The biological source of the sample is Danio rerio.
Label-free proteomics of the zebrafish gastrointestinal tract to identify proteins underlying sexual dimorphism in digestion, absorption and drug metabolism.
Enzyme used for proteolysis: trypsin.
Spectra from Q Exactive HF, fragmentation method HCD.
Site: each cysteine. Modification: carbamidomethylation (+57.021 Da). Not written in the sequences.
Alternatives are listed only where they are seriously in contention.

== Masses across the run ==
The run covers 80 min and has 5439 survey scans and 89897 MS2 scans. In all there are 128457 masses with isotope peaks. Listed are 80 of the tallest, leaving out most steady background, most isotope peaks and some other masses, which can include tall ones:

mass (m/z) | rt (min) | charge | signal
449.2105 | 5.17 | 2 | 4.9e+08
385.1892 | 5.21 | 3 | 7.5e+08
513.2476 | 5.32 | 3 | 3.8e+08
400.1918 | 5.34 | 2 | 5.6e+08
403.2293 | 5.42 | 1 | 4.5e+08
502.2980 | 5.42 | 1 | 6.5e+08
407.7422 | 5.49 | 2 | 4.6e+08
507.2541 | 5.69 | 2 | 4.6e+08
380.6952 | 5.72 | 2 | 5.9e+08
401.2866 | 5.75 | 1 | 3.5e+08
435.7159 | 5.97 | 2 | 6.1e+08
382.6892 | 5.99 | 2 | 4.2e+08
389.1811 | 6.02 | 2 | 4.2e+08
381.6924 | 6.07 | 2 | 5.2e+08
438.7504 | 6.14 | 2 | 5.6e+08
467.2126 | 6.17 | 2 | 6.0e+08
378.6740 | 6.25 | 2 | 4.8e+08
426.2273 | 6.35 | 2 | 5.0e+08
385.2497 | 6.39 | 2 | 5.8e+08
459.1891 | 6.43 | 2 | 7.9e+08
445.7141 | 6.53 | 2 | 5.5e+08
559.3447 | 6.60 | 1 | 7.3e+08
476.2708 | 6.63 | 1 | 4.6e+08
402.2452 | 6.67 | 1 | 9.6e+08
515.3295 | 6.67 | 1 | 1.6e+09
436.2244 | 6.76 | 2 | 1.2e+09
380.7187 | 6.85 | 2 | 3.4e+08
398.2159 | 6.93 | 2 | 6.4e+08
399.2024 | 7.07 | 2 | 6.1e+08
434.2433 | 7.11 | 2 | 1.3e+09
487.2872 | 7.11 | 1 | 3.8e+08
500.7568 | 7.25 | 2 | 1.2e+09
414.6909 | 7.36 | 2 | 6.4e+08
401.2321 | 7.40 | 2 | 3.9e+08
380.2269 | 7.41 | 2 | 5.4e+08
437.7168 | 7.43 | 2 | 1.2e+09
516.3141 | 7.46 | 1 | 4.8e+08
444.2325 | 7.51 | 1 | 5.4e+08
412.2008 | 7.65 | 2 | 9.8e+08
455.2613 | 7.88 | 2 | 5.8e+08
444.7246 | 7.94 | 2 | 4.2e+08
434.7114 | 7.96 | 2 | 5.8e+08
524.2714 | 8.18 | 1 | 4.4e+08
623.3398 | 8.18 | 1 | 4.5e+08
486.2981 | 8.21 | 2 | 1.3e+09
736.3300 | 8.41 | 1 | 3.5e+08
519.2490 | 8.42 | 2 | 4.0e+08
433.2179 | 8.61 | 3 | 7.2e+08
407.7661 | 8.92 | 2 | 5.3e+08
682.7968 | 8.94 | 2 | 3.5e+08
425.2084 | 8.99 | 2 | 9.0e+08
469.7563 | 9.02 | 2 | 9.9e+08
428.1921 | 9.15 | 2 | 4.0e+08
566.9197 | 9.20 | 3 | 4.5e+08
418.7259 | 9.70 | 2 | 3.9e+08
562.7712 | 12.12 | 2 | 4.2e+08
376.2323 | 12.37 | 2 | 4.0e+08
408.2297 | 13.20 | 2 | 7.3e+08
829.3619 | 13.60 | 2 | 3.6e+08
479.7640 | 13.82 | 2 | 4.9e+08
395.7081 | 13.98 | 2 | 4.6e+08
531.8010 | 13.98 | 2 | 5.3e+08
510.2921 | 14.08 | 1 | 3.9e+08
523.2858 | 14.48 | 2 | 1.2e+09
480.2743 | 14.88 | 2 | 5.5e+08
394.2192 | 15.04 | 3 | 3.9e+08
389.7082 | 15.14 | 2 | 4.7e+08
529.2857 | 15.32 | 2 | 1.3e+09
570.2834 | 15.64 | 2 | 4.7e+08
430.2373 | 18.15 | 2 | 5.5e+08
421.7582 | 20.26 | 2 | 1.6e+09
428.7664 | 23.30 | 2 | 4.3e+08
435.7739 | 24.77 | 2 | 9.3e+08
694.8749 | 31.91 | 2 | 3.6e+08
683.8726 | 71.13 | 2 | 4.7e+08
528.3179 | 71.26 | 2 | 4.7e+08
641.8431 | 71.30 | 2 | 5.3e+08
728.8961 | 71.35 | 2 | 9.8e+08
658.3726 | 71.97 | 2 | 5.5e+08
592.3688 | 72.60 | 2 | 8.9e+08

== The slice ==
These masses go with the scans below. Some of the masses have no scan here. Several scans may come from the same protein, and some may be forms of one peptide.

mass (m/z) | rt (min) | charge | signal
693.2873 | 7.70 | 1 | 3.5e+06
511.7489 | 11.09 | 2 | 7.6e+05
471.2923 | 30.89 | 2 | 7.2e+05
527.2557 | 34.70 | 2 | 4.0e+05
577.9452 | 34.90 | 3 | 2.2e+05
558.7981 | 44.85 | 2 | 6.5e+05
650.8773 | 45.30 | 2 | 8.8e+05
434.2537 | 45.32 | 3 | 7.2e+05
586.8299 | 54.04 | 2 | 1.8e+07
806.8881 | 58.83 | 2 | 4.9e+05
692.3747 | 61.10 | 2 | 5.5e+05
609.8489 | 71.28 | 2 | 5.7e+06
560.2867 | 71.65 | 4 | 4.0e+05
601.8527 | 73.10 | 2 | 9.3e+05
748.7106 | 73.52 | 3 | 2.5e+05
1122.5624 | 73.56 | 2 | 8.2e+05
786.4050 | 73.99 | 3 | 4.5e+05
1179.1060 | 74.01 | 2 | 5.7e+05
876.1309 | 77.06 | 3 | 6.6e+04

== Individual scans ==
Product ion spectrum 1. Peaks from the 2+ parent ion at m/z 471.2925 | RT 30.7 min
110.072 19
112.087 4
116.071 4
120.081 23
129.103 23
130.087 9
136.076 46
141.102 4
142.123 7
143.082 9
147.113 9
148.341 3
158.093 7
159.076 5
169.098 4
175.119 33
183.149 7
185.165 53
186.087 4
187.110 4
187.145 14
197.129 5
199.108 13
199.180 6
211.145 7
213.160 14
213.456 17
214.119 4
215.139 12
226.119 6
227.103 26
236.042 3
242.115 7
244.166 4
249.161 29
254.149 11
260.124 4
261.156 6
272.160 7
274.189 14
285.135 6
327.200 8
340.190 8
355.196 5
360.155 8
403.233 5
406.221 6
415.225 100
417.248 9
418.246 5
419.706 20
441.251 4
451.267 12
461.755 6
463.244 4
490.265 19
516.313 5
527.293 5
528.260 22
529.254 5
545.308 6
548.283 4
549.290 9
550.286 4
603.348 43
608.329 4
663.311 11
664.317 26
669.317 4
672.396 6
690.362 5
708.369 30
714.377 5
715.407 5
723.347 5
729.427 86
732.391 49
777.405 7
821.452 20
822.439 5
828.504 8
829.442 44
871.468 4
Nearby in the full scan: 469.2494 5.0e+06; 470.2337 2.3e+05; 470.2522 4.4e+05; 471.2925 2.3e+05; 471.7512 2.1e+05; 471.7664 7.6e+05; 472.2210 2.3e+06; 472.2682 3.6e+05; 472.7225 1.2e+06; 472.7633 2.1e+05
Assignment: LVGGVLVER 0.90
Marked peaks: y7 at 729.427, a2 at 185.165, y1 at 175.119, b2 at 213.160, b4 at 327.200, y8 at 828.504, y1-NH3 at 158.093, y6 at 672.396, y4 at 516.313, y3 at 403.233, R-NH3 immonium at 112.087
Likely also present: IPELSEVR/2 at m/z 471.77, with b2 at 211.145, y2 at 274.189, b3 at 340.190, y4 at 490.265, y5 at 603.348, y6 at 732.391, y7 at 829.442

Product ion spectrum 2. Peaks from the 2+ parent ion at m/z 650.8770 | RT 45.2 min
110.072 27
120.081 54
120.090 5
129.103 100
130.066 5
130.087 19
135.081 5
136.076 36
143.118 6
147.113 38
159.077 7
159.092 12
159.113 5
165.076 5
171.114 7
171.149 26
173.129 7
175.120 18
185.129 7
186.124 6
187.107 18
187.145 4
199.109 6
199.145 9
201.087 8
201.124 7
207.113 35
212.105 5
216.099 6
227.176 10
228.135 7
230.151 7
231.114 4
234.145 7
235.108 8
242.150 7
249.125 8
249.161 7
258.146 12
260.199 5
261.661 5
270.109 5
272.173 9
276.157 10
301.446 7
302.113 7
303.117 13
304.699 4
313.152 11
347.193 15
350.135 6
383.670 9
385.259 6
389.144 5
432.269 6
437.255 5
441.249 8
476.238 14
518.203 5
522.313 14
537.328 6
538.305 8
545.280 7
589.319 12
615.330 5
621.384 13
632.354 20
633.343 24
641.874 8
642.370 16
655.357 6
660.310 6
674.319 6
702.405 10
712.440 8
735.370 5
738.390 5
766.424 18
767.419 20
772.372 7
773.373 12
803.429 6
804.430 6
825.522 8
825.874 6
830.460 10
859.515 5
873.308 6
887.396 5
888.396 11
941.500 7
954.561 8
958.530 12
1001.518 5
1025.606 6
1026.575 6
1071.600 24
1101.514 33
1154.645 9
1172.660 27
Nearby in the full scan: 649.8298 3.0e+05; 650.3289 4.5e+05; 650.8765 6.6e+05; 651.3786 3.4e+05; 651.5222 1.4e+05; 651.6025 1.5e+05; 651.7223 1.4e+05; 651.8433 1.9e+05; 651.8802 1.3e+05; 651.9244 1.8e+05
Assignment: KTLQQILEAEK 0.99
Marked peaks: y1-H2O at 129.103, y1 at 147.113, y10 at 1172.660, y9 at 1071.600, y1-NH3 at 130.087, precursor-NH3^2 at 642.370, y3 at 347.193, y4 at 476.238, y5 at 589.319, y8 at 958.530, y2-H2O at 258.146, y2 at 276.157, y7 at 830.460, y6 at 702.405, b10 at 1154.645, b8 at 954.561, b6 at 712.440, precursor-H2O^2 at 641.874, b7 at 825.522, b2 at 230.151, y8-NH3 at 941.500, b9 at 1025.606

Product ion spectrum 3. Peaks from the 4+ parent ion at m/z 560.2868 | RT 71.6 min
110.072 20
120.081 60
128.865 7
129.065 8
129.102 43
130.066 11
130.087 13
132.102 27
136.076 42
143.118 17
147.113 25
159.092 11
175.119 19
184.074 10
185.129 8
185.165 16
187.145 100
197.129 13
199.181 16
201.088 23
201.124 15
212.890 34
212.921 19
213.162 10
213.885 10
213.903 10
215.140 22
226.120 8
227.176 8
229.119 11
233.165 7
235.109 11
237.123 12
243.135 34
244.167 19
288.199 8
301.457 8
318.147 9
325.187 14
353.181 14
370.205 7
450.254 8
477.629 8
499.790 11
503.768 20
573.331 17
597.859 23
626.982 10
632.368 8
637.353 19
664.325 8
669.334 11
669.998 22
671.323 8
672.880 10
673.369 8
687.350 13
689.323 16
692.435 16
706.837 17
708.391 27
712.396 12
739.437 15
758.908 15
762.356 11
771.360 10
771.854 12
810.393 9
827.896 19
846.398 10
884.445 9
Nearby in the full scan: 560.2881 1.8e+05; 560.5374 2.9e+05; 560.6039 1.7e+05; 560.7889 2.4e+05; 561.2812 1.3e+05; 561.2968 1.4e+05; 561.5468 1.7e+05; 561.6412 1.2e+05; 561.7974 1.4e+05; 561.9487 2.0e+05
Assignment: TLQQILEAEKEMHGAEWPK 0.99
Marked peaks: a2 at 187.145, y1-H2O at 129.102, y1 at 147.113, b2 at 215.140, H immonium at 110.072, y2 at 244.167, y14^2 at 827.896, y12^2 at 706.837, b3-H2O at 325.187, y1-NH3 at 130.087, b2-H2O at 197.129, y6 at 687.350, y13-H2O^2 at 762.356, W immonium at 159.092, y6-H2O at 669.334, y13^2 at 771.360, y15^2 at 884.445, y11^2 at 671.323

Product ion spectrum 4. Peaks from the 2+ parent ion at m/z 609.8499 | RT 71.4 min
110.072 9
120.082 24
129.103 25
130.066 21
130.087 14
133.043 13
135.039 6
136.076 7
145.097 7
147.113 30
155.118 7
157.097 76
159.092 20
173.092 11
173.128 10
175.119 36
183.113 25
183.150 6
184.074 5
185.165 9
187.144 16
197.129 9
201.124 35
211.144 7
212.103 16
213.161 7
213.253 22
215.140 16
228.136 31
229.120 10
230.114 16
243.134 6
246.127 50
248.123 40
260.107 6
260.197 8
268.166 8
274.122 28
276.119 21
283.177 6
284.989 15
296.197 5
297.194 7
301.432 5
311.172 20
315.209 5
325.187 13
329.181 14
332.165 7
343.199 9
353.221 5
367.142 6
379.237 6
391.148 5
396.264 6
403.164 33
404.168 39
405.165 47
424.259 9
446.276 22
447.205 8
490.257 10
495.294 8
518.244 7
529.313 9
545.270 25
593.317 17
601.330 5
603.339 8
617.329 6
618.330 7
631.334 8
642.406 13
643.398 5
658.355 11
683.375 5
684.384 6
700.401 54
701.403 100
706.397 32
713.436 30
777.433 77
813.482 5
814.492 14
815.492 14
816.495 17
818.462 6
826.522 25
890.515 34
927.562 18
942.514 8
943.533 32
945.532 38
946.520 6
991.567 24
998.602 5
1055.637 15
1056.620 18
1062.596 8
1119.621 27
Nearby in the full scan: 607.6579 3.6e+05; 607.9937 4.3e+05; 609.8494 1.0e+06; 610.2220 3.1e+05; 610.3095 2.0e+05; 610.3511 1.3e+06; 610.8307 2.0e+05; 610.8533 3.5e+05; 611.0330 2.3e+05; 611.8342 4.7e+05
Assignment: VGATLALM[Oxidation]WLK 0.99
Marked peaks: y6 at 777.433, b2 at 157.097, y7 at 890.515, y5 at 706.397, b3 at 228.136, y6-CH4SO at 713.436, y1 at 147.113, y10 at 1119.621, y7-CH4SO at 826.522, a2 at 129.103, y8 at 991.567, y3 at 446.276, W immonium at 159.092, b4-H2O at 311.172, y8-CH4SO at 927.562, y4 at 593.317, internal-GAT at 230.114, internal-GAT-H2O at 212.103, y1-NH3 at 130.087, b4 at 329.181, b5-H2O at 424.259, y4-CH4SO at 529.313, internal-GATL at 343.199, y2 at 260.197, y9 at 1062.596, internal-LM[Oxidation]W at 447.205, b6-H2O at 495.294, internal-ALM[Oxidation]W at 518.244, internal-ALM[Oxidation] at 332.165, precursor-NH3^2 at 601.330, y9-CH4SO at 998.602

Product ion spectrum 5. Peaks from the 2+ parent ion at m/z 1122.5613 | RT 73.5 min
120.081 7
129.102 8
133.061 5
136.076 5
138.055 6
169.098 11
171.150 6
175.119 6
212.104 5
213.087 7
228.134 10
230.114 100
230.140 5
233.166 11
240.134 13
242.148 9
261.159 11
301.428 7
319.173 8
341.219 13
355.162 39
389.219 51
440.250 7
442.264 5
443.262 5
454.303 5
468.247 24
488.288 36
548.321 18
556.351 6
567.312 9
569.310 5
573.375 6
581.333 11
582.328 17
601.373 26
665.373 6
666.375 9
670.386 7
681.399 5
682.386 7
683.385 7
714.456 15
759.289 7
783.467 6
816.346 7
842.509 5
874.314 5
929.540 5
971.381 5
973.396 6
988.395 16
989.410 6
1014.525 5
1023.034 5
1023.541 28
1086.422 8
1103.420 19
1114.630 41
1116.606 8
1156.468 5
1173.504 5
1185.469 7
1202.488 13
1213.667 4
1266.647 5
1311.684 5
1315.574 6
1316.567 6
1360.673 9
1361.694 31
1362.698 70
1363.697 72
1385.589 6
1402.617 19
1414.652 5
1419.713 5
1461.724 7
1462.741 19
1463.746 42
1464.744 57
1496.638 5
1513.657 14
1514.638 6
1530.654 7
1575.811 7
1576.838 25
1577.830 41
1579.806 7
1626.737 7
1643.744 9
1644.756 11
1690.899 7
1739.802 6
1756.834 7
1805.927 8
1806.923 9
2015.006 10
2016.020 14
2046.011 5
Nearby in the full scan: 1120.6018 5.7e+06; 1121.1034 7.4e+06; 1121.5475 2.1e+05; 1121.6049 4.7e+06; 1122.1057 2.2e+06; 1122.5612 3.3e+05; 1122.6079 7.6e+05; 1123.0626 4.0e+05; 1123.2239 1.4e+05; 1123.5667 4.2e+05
Assignment: FIQVLLQSLVDGDKDDNNPN 0.99
Marked peaks: y2 at 230.114, b3 at 389.219, b4 at 488.288, b5 at 601.373, y10 at 1103.420, y13 at 1402.617, y9 at 988.395, b6 at 714.456, y14-NH3 at 1513.657, b18+i at 2016.020, y11 at 1202.488, internal-IQV at 341.219, y15+i at 1644.756, a2 at 233.166, b2 at 261.159, b18 at 2015.006, y15 at 1643.744, y7 at 816.346, y2-NH3 at 213.087, F immonium at 120.081, y15-NH3 at 1626.737, y11-NH3 at 1185.469, y16 at 1756.834, y14 at 1530.654, y12+i at 1316.567, y13-NH3 at 1385.589, y12 at 1315.574, a5 at 573.375, y16-NH3 at 1739.802, internal-IQVL at 454.303, y2-H2O at 212.104, y9-NH3 at 971.381, internal-LLQS at 442.264, b7 at 842.509, y1 at 133.061, b8 at 929.540

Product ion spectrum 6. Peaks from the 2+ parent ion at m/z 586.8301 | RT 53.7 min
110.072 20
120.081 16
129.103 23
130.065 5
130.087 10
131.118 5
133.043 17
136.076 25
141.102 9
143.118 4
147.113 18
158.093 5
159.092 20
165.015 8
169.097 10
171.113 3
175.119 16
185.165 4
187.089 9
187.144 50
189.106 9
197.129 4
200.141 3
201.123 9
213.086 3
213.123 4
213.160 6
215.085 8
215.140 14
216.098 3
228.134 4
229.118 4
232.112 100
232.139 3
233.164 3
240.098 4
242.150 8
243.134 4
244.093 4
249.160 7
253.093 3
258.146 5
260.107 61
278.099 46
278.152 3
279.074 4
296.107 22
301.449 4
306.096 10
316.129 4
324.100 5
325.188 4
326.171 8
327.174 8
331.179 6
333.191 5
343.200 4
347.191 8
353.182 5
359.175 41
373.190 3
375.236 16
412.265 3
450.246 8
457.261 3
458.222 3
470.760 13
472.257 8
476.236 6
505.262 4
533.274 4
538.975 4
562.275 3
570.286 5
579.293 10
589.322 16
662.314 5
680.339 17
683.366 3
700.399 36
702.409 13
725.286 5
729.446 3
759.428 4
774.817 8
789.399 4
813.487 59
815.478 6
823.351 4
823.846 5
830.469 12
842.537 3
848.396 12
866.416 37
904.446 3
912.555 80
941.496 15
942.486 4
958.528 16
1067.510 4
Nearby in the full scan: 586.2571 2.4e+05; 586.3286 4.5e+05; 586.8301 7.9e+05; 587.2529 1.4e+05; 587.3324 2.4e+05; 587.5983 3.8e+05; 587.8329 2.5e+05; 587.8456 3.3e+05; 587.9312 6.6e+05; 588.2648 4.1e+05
Relative to scan 2, this peptide measures about 128.09 Da lighter. Shared peaks include scan 2's y1, y3, y4, y5, y6, y7 and y8.
Assignment: TLQQILEAEK 0.99
Marked peaks: a2 at 187.144, y1-H2O at 129.103, y1 at 147.113, y5 at 589.322, y8 at 958.528, y8-NH3 at 941.496, b2 at 215.140, y8-H2O^2 at 470.760, y6 at 702.409, y7 at 830.469, y1-NH3 at 130.087, y3 at 347.191, b3-NH3 at 326.171, y4 at 476.236, y2-H2O at 258.146, b2-H2O at 197.129, b3 at 343.200, b3-H2O at 325.188, y4-H2O at 458.222

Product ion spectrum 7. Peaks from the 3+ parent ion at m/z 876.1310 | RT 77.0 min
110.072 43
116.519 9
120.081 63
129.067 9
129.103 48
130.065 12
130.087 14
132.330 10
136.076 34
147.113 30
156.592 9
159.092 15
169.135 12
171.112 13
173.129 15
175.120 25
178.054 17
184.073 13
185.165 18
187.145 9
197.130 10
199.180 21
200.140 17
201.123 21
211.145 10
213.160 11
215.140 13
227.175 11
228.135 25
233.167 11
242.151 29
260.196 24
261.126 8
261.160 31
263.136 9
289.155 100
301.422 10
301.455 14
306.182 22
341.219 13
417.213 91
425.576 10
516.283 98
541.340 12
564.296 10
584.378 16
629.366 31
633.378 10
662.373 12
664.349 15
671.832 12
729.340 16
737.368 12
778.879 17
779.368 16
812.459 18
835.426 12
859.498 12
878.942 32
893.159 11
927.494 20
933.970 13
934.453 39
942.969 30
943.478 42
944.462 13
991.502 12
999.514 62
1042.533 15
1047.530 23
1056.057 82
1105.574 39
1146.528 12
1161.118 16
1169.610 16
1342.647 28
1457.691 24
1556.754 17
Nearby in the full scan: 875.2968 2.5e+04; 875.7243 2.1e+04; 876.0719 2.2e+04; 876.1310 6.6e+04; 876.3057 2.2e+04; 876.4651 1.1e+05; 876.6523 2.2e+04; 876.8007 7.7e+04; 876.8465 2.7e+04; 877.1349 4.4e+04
Assignment: [Formyl]-FIQVLLQSLVDGDKDDNNPNLIK 0.75; other 0.25
Marked peaks: b2 at 289.155, b4 at 516.283, b3 at 417.213, y19^2 at 1056.057, F immonium at 120.081, y18^2 at 999.514, y1-H2O at 129.103, y17^2+i at 943.478, y20^2 at 1105.574, y17-NH3^2 at 934.453, y16^2 at 878.942, a2 at 261.160, b5 at 629.366, y1 at 147.113, y17^2 at 942.969, internal-IQ at 242.151, y12 at 1342.647, internal-QV at 228.135, y13 at 1457.691, y2 at 260.196, y19-NH3^2 at 1047.530, internal-LL-CO at 199.180, internal-SL at 201.123, y8 at 927.494, internal-VL-CO at 185.165, y7 at 812.459, y14^2 at 778.879, internal-QV-CO at 200.140, y14 at 1556.754, y5 at 584.378, y21-NH3^2 at 1161.118, y21^2 at 1169.610, y13^2 at 729.340, y9 at 1042.533, internal-SL-CO at 173.129, y1-NH3 at 130.087, internal-IQV at 341.219, y17-H2O^2 at 933.970, y15^2 at 835.426, y12^2 at 671.832, internal-VL at 213.160, internal-LL at 227.175, y3^2 at 187.145

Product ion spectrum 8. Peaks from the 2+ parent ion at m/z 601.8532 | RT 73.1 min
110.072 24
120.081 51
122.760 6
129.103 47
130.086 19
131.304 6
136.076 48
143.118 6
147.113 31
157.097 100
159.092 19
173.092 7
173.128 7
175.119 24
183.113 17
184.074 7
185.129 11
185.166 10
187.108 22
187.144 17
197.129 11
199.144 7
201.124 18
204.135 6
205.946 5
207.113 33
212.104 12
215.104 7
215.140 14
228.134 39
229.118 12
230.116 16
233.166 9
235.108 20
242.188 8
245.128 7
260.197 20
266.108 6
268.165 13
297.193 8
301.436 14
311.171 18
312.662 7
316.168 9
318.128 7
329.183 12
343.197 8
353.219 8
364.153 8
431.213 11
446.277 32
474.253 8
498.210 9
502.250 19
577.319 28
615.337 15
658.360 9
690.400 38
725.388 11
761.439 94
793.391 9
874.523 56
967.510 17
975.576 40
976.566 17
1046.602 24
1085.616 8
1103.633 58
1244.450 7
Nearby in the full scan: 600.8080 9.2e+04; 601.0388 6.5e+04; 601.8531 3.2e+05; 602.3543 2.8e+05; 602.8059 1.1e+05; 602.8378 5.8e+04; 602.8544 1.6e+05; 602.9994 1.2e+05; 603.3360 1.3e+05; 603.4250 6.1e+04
Compared with scan 4, the neutral mass is about 15.99 Da lighter. The peaks in common include that scan's b2, b3, b4, y1, y2 and y3. Moved by the same mass: scan 4's y4 to 577.319, y5 to 690.400, y6 to 761.439, y7 to 874.523, y8 to 975.576.
Assignment: VGATLALMWLK 0.99
Marked peaks: b2 at 157.097, y6 at 761.439, y10 at 1103.633, y7 at 874.523, a2 at 129.103, y8 at 975.576, b3 at 228.134, y5 at 690.400, y3 at 446.277, y1 at 147.113, y4 at 577.319, y9 at 1046.602, y2 at 260.197, W immonium at 159.092, y1-NH3 at 130.086, internal-ALMW at 502.250, b4-H2O at 311.171, internal-TL-CO at 187.144, internal-GAT at 230.116, internal-TL at 215.140, internal-GAT-H2O at 212.104, b4 at 329.183, internal-TL-H2O at 197.129, internal-LMW at 431.213, internal-LA at 185.129, internal-ALM at 316.168, y2-H2O at 242.188, internal-GATL at 343.197, y10-H2O at 1085.616, internal-MW at 318.128, internal-AT at 173.092

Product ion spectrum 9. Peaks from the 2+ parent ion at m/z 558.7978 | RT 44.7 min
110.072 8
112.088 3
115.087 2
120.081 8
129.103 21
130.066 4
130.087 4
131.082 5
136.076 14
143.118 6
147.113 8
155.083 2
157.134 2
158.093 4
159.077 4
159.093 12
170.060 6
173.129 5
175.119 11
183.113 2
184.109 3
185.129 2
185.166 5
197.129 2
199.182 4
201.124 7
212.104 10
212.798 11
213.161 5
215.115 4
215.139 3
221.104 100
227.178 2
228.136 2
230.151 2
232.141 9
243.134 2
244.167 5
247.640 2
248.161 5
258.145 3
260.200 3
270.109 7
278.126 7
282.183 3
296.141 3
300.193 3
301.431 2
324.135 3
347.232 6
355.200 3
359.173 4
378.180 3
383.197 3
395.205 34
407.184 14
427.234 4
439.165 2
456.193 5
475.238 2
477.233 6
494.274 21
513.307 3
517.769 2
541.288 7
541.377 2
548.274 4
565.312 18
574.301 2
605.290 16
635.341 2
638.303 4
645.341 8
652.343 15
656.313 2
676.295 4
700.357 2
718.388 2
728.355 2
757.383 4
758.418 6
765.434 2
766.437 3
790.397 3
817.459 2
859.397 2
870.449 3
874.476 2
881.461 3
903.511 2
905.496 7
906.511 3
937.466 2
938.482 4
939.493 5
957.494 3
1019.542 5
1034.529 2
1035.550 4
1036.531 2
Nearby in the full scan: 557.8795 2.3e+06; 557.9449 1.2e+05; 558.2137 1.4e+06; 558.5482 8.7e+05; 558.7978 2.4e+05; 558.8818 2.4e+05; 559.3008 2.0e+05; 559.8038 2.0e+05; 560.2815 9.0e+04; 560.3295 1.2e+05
Assignment: PNFLAVCAPK 0.90
Marked peaks: y1-H2O at 129.103, b2 at 212.104, y1 at 147.113, y6 at 645.341, F immonium at 120.081, y8 at 905.496, y7 at 758.418, y2 at 244.167, y9 at 1019.542, y1-NH3 at 130.087, b3 at 359.173, a2 at 184.109, y4 at 475.238, y5 at 574.301

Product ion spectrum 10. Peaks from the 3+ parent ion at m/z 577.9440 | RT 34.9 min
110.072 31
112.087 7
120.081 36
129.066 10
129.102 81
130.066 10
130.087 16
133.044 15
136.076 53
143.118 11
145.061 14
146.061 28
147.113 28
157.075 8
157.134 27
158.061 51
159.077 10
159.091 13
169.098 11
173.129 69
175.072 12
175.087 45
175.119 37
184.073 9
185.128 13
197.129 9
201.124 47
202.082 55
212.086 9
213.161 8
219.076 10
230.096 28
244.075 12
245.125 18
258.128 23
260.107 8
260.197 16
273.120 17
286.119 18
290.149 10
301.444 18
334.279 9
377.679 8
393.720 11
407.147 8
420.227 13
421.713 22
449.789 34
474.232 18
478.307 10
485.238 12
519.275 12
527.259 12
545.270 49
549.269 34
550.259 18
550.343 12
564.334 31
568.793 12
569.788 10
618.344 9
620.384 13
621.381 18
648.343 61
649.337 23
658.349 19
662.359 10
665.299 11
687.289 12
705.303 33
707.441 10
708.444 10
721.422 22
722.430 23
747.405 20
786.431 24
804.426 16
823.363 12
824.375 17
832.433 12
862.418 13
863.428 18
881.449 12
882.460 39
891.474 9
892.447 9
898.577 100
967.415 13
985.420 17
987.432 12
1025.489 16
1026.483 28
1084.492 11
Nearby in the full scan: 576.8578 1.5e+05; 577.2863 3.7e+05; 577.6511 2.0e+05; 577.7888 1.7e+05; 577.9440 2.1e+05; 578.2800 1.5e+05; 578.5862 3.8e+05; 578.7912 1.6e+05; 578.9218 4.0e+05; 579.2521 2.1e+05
Assignment: SSLEHESASGVVECLK 0.99
Marked peaks: y1-H2O at 129.102, y5 at 648.343, y4 at 549.269, H immonium at 110.072, y1 at 147.113, y7-H2O at 786.431, y6 at 747.405, b10 at 985.420, y1-NH3 at 130.087, y2 at 260.197, y7 at 804.426, C(cam) immonium at 133.044, y3 at 420.227, b10-H2O at 967.415, b2 at 175.072, b8-H2O at 823.363, y7-H2O^2 at 393.720, b11 at 1084.492, b6-H2O at 665.299, y8 at 891.474

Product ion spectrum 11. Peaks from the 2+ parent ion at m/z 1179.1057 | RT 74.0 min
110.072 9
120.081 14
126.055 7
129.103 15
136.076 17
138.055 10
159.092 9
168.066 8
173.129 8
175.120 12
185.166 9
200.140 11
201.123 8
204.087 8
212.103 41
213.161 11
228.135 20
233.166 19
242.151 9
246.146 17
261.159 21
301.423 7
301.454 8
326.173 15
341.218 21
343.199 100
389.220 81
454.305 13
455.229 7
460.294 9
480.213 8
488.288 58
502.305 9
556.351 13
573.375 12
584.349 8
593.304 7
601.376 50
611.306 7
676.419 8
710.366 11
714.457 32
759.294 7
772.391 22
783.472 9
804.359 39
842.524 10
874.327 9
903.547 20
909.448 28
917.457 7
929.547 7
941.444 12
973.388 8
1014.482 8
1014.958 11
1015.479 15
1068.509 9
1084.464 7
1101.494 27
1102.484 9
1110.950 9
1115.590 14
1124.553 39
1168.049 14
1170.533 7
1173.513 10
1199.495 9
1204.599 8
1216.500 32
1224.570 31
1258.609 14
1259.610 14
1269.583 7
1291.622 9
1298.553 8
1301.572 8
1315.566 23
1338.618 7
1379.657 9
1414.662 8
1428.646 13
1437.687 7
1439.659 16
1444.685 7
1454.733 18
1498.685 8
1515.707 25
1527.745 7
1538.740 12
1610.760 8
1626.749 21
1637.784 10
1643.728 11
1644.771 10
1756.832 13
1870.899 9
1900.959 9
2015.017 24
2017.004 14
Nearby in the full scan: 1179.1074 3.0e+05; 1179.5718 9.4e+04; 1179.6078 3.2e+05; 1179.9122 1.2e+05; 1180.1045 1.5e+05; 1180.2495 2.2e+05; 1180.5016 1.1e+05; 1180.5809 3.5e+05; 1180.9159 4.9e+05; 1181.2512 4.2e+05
Compared with scan 5, the neutral mass is about 113.09 Da heavier. Shared peaks include that scan's b2, b3, b4, b5, b6, b7, b8 and b18. Shifted by that mass: scan 5's y1 to 246.146 (y2 here), y2 to 343.199 (y3 here), y9 to 1101.494 (y10 here), y10 to 1216.500 (y11 here), y11 to 1315.566 (y12 here).
Assignment: FIQVLLQSLVDGDKDDNNPNL 0.99
Marked peaks: y3 at 343.199, b3 at 389.220, b4 at 488.288, b5 at 601.376, internal-NP at 212.103, b6 at 714.457, y11 at 1216.500, y10 at 1101.494, y14 at 1515.707, b18 at 2015.017, y12 at 1315.566, internal-IQV at 341.218, y15-NH3 at 1626.749, b2 at 261.159, y2-H2O at 228.135, a2 at 233.166, y2 at 246.146, y3-NH3 at 326.173, F immonium at 120.081, internal-IQVL at 454.305, y16 at 1756.832, y13 at 1428.646, a5 at 573.375, internal-VL at 213.161, y15 at 1643.728, b7 at 842.524, b17 at 1900.959, internal-VL-CO at 185.166, internal-IQ at 242.151, a4 at 460.294, y11-NH3 at 1199.495, y12-NH3 at 1298.553, internal-SL at 201.123, b5-NH3 at 584.349, y14-NH3 at 1498.685, internal-SL-CO at 173.129, y10-NH3 at 1084.464, b8 at 929.547

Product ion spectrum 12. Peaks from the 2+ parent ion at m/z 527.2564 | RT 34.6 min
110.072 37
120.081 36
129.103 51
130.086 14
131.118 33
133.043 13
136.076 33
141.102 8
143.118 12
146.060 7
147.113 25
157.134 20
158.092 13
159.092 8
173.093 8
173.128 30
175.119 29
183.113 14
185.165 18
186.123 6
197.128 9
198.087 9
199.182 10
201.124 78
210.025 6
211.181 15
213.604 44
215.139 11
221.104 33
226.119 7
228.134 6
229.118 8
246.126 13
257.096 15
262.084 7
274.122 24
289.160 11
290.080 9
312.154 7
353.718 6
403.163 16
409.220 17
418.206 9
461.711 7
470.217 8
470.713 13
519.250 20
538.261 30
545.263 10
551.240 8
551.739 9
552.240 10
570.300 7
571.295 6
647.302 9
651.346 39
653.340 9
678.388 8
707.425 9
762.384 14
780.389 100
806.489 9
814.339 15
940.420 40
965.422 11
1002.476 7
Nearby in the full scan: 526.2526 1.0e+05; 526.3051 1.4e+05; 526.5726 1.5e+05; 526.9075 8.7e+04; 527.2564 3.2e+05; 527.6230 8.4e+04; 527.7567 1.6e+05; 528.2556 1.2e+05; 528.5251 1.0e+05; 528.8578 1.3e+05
Assignment: LCEIESFR 0.95
Marked peaks: y6 at 780.389, y7 at 940.420, y5 at 651.346, F immonium at 120.081, y4 at 538.261, y1 at 175.119, b2 at 274.122, y3 at 409.220, b3 at 403.163, y6-H2O at 762.384, C(cam) immonium at 133.043, y7^2 at 470.713, a2 at 246.126, y1-NH3 at 158.092, y7-H2O^2 at 461.711

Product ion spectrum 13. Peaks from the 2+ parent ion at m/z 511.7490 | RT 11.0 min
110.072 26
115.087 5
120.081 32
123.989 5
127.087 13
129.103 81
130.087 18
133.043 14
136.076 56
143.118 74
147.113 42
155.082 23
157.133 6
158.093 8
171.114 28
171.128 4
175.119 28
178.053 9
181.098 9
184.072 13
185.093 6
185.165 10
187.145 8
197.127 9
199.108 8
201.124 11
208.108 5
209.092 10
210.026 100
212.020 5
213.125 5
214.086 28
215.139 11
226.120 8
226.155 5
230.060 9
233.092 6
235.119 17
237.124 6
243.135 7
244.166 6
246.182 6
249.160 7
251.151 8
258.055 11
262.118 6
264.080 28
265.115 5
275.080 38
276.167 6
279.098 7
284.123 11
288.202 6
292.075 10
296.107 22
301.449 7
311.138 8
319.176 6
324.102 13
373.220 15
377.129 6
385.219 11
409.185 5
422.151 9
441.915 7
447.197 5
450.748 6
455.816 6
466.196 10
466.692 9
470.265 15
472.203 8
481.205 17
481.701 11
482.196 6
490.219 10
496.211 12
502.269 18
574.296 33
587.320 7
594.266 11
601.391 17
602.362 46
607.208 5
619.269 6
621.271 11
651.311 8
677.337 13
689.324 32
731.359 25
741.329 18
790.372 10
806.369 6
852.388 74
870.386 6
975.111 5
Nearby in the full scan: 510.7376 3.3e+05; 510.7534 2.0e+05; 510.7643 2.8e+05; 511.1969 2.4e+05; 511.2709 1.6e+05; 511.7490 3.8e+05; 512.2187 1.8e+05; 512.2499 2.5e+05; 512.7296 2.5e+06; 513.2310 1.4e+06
Assignment: AVYDSNPTR 0.99
Marked peaks: y7 at 852.388, a2 at 143.118, Y immonium at 136.076, y5 at 574.296, y6 at 689.324, y1 at 175.119, b2 at 171.114, y3 at 373.220, y1-NH3 at 158.093, y2 at 276.167

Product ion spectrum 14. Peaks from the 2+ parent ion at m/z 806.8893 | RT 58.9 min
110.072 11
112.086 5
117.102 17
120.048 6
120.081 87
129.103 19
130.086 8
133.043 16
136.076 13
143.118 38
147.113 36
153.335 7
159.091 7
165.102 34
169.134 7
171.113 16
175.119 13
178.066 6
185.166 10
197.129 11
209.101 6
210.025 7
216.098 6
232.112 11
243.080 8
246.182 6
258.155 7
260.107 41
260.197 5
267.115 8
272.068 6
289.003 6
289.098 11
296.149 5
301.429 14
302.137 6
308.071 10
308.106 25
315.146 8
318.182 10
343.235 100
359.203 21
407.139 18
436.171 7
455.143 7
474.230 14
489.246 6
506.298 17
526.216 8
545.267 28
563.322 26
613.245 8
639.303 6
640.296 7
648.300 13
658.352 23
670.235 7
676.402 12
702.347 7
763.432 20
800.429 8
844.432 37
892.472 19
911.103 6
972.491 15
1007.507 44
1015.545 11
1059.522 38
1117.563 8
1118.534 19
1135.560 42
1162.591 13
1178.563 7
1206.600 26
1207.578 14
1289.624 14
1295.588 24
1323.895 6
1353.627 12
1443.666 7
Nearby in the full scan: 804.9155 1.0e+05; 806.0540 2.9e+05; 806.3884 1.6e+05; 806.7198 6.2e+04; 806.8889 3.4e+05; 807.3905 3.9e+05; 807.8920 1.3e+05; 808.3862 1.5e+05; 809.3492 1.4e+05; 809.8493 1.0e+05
Assignment: GIFCQDESIGYPVK 0.99
Marked peaks: y3 at 343.235, F immonium at 120.081, y9 at 1007.507, y10 at 1135.560, a2 at 143.118, y1 at 147.113, y5 at 563.322, internal-FC at 308.106, y11 at 1295.588, y7 at 763.432, y8 at 892.472, y10-NH3 at 1118.534, y1-H2O at 129.103, y4 at 506.298, C(cam) immonium at 133.043, b2 at 171.113, y11^2 at 648.300, Y immonium at 136.076, y6 at 676.402, internal-CQ at 289.098, internal-PV at 197.129, b3 at 318.182, y1-NH3 at 130.086, y10-H2O at 1117.563, internal-PV-CO at 169.134, y2 at 246.182, y11-H2O^2 at 639.303

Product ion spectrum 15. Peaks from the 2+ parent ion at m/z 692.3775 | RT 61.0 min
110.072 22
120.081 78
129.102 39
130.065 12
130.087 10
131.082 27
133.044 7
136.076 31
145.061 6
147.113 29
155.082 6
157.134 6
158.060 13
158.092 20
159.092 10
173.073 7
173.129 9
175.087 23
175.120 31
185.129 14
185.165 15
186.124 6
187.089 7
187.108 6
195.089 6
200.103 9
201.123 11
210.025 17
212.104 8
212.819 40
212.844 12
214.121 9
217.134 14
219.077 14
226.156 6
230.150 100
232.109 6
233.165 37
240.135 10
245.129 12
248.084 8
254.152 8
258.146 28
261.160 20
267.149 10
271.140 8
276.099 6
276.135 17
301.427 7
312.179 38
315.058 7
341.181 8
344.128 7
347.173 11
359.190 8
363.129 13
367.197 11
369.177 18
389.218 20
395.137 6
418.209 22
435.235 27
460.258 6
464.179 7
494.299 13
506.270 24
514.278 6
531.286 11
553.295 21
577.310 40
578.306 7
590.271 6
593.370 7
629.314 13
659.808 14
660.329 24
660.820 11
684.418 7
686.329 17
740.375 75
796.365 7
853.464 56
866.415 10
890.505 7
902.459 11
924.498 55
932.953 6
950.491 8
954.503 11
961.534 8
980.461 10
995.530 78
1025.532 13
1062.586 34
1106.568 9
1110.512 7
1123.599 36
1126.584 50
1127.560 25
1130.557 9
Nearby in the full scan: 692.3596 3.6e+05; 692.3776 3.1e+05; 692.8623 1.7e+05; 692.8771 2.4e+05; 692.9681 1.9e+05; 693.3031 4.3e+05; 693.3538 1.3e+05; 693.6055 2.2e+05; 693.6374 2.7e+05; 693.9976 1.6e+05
Assignment: LFQAALYAAPYR 0.99
Marked peaks: F immonium at 120.081, y9 at 995.530, y6 at 740.375, y7 at 853.464, y8 at 924.498, y5 at 577.310, a2 at 233.165, y10 at 1123.599, Y immonium at 136.076, y1 at 175.120, y3 at 435.235, y4 at 506.270, y3-NH3 at 418.209, y1-NH3 at 158.092, b2 at 261.160, b3 at 389.218, internal-FQA at 347.173, b5 at 531.286, internal-AAP at 240.135, y10-NH3 at 1106.568, internal-QAA at 271.140, b4 at 460.258

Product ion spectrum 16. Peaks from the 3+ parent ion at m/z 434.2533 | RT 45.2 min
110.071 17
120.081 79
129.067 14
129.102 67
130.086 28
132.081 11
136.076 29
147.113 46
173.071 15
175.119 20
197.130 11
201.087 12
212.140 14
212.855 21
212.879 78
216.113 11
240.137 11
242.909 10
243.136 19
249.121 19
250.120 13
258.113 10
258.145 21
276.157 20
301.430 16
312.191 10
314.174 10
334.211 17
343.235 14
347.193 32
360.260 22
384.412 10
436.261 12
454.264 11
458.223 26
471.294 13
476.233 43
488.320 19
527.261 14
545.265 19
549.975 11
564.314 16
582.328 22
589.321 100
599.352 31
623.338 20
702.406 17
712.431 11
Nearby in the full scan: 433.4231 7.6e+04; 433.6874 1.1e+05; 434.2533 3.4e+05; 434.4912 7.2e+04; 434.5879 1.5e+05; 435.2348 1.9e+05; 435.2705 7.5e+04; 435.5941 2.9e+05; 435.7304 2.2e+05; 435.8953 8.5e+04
Same neutral mass as scan 2, at another charge and at about the same time. Shared peaks include scan 2's b6, y1, y2, y3, y4, y5 and y6.
Assignment: KTLQQILEAEK 0.99
Marked peaks: y5 at 589.321, y1-H2O at 129.102, y1 at 147.113, y4 at 476.233, y3 at 347.193, b5 at 599.352, y1-NH3 at 130.086, y4-H2O at 458.223, b5-NH3 at 582.328, y2-H2O at 258.145, y2 at 276.157, internal-LE at 243.136, y6 at 702.406, b3 at 343.235, b2-H2O at 212.140, b4 at 471.294, internal-EA at 201.087, b4-NH3 at 454.264, b6 at 712.431, internal-LEA at 314.174

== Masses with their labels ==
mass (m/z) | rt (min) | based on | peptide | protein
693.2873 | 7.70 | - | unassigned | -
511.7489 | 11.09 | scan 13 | AVYDSNPTR | gltp
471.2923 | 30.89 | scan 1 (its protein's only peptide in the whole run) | LVGGVLVER | pfdn2 (rests on one peptide)
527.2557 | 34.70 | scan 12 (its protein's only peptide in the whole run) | LCEIESFR | tprg1 (rests on one peptide)
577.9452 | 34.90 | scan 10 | SSLEHESASGVVECLK | idh3g
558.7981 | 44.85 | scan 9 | PNFLAVCAPK | plpp2b
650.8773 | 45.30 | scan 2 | KTLQQILEAEK | gltp
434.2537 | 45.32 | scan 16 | KTLQQILEAEK | gltp
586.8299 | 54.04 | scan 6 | TLQQILEAEK | gltp
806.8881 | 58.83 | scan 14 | GIFCQDESIGYPVK | plpp2b
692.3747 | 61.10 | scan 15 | LFQAALYAAPYR | gltp
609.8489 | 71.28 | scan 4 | VGATLALM[Oxidation]WLK | gltp
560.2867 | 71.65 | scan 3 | TLQQILEAEKEMHGAEWPK | gltp
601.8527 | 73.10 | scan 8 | VGATLALMWLK | gltp
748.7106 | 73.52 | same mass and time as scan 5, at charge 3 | FIQVLLQSLVDGDKDDNNPN | gltp
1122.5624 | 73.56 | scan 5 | FIQVLLQSLVDGDKDDNNPN | gltp
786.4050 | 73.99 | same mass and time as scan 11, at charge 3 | FIQVLLQSLVDGDKDDNNPNL | gltp
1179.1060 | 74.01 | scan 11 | FIQVLLQSLVDGDKDDNNPNL | gltp
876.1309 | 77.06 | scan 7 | [Formyl]-FIQVLLQSLVDGDKDDNNPNLIK (uncertain) | gltp, if the peptide is right

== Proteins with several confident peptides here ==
- Scans 2, 3, 4, 5, 6, 8, 11, 13, 15 and 16: 8 peptides of Glycolipid transfer protein (gltp, A2BG43). These scans cover residues 58-66, 68-98, 103-123 and 147-158 of its 209 residues. Scan 7 may belong here too.
- Scans 9 and 14: 2 peptides of Phospholipid phosphatase 2b (plpp2b, A0A8M1PDR3). These scans cover residues 38-51 and 128-137 of its 276 residues.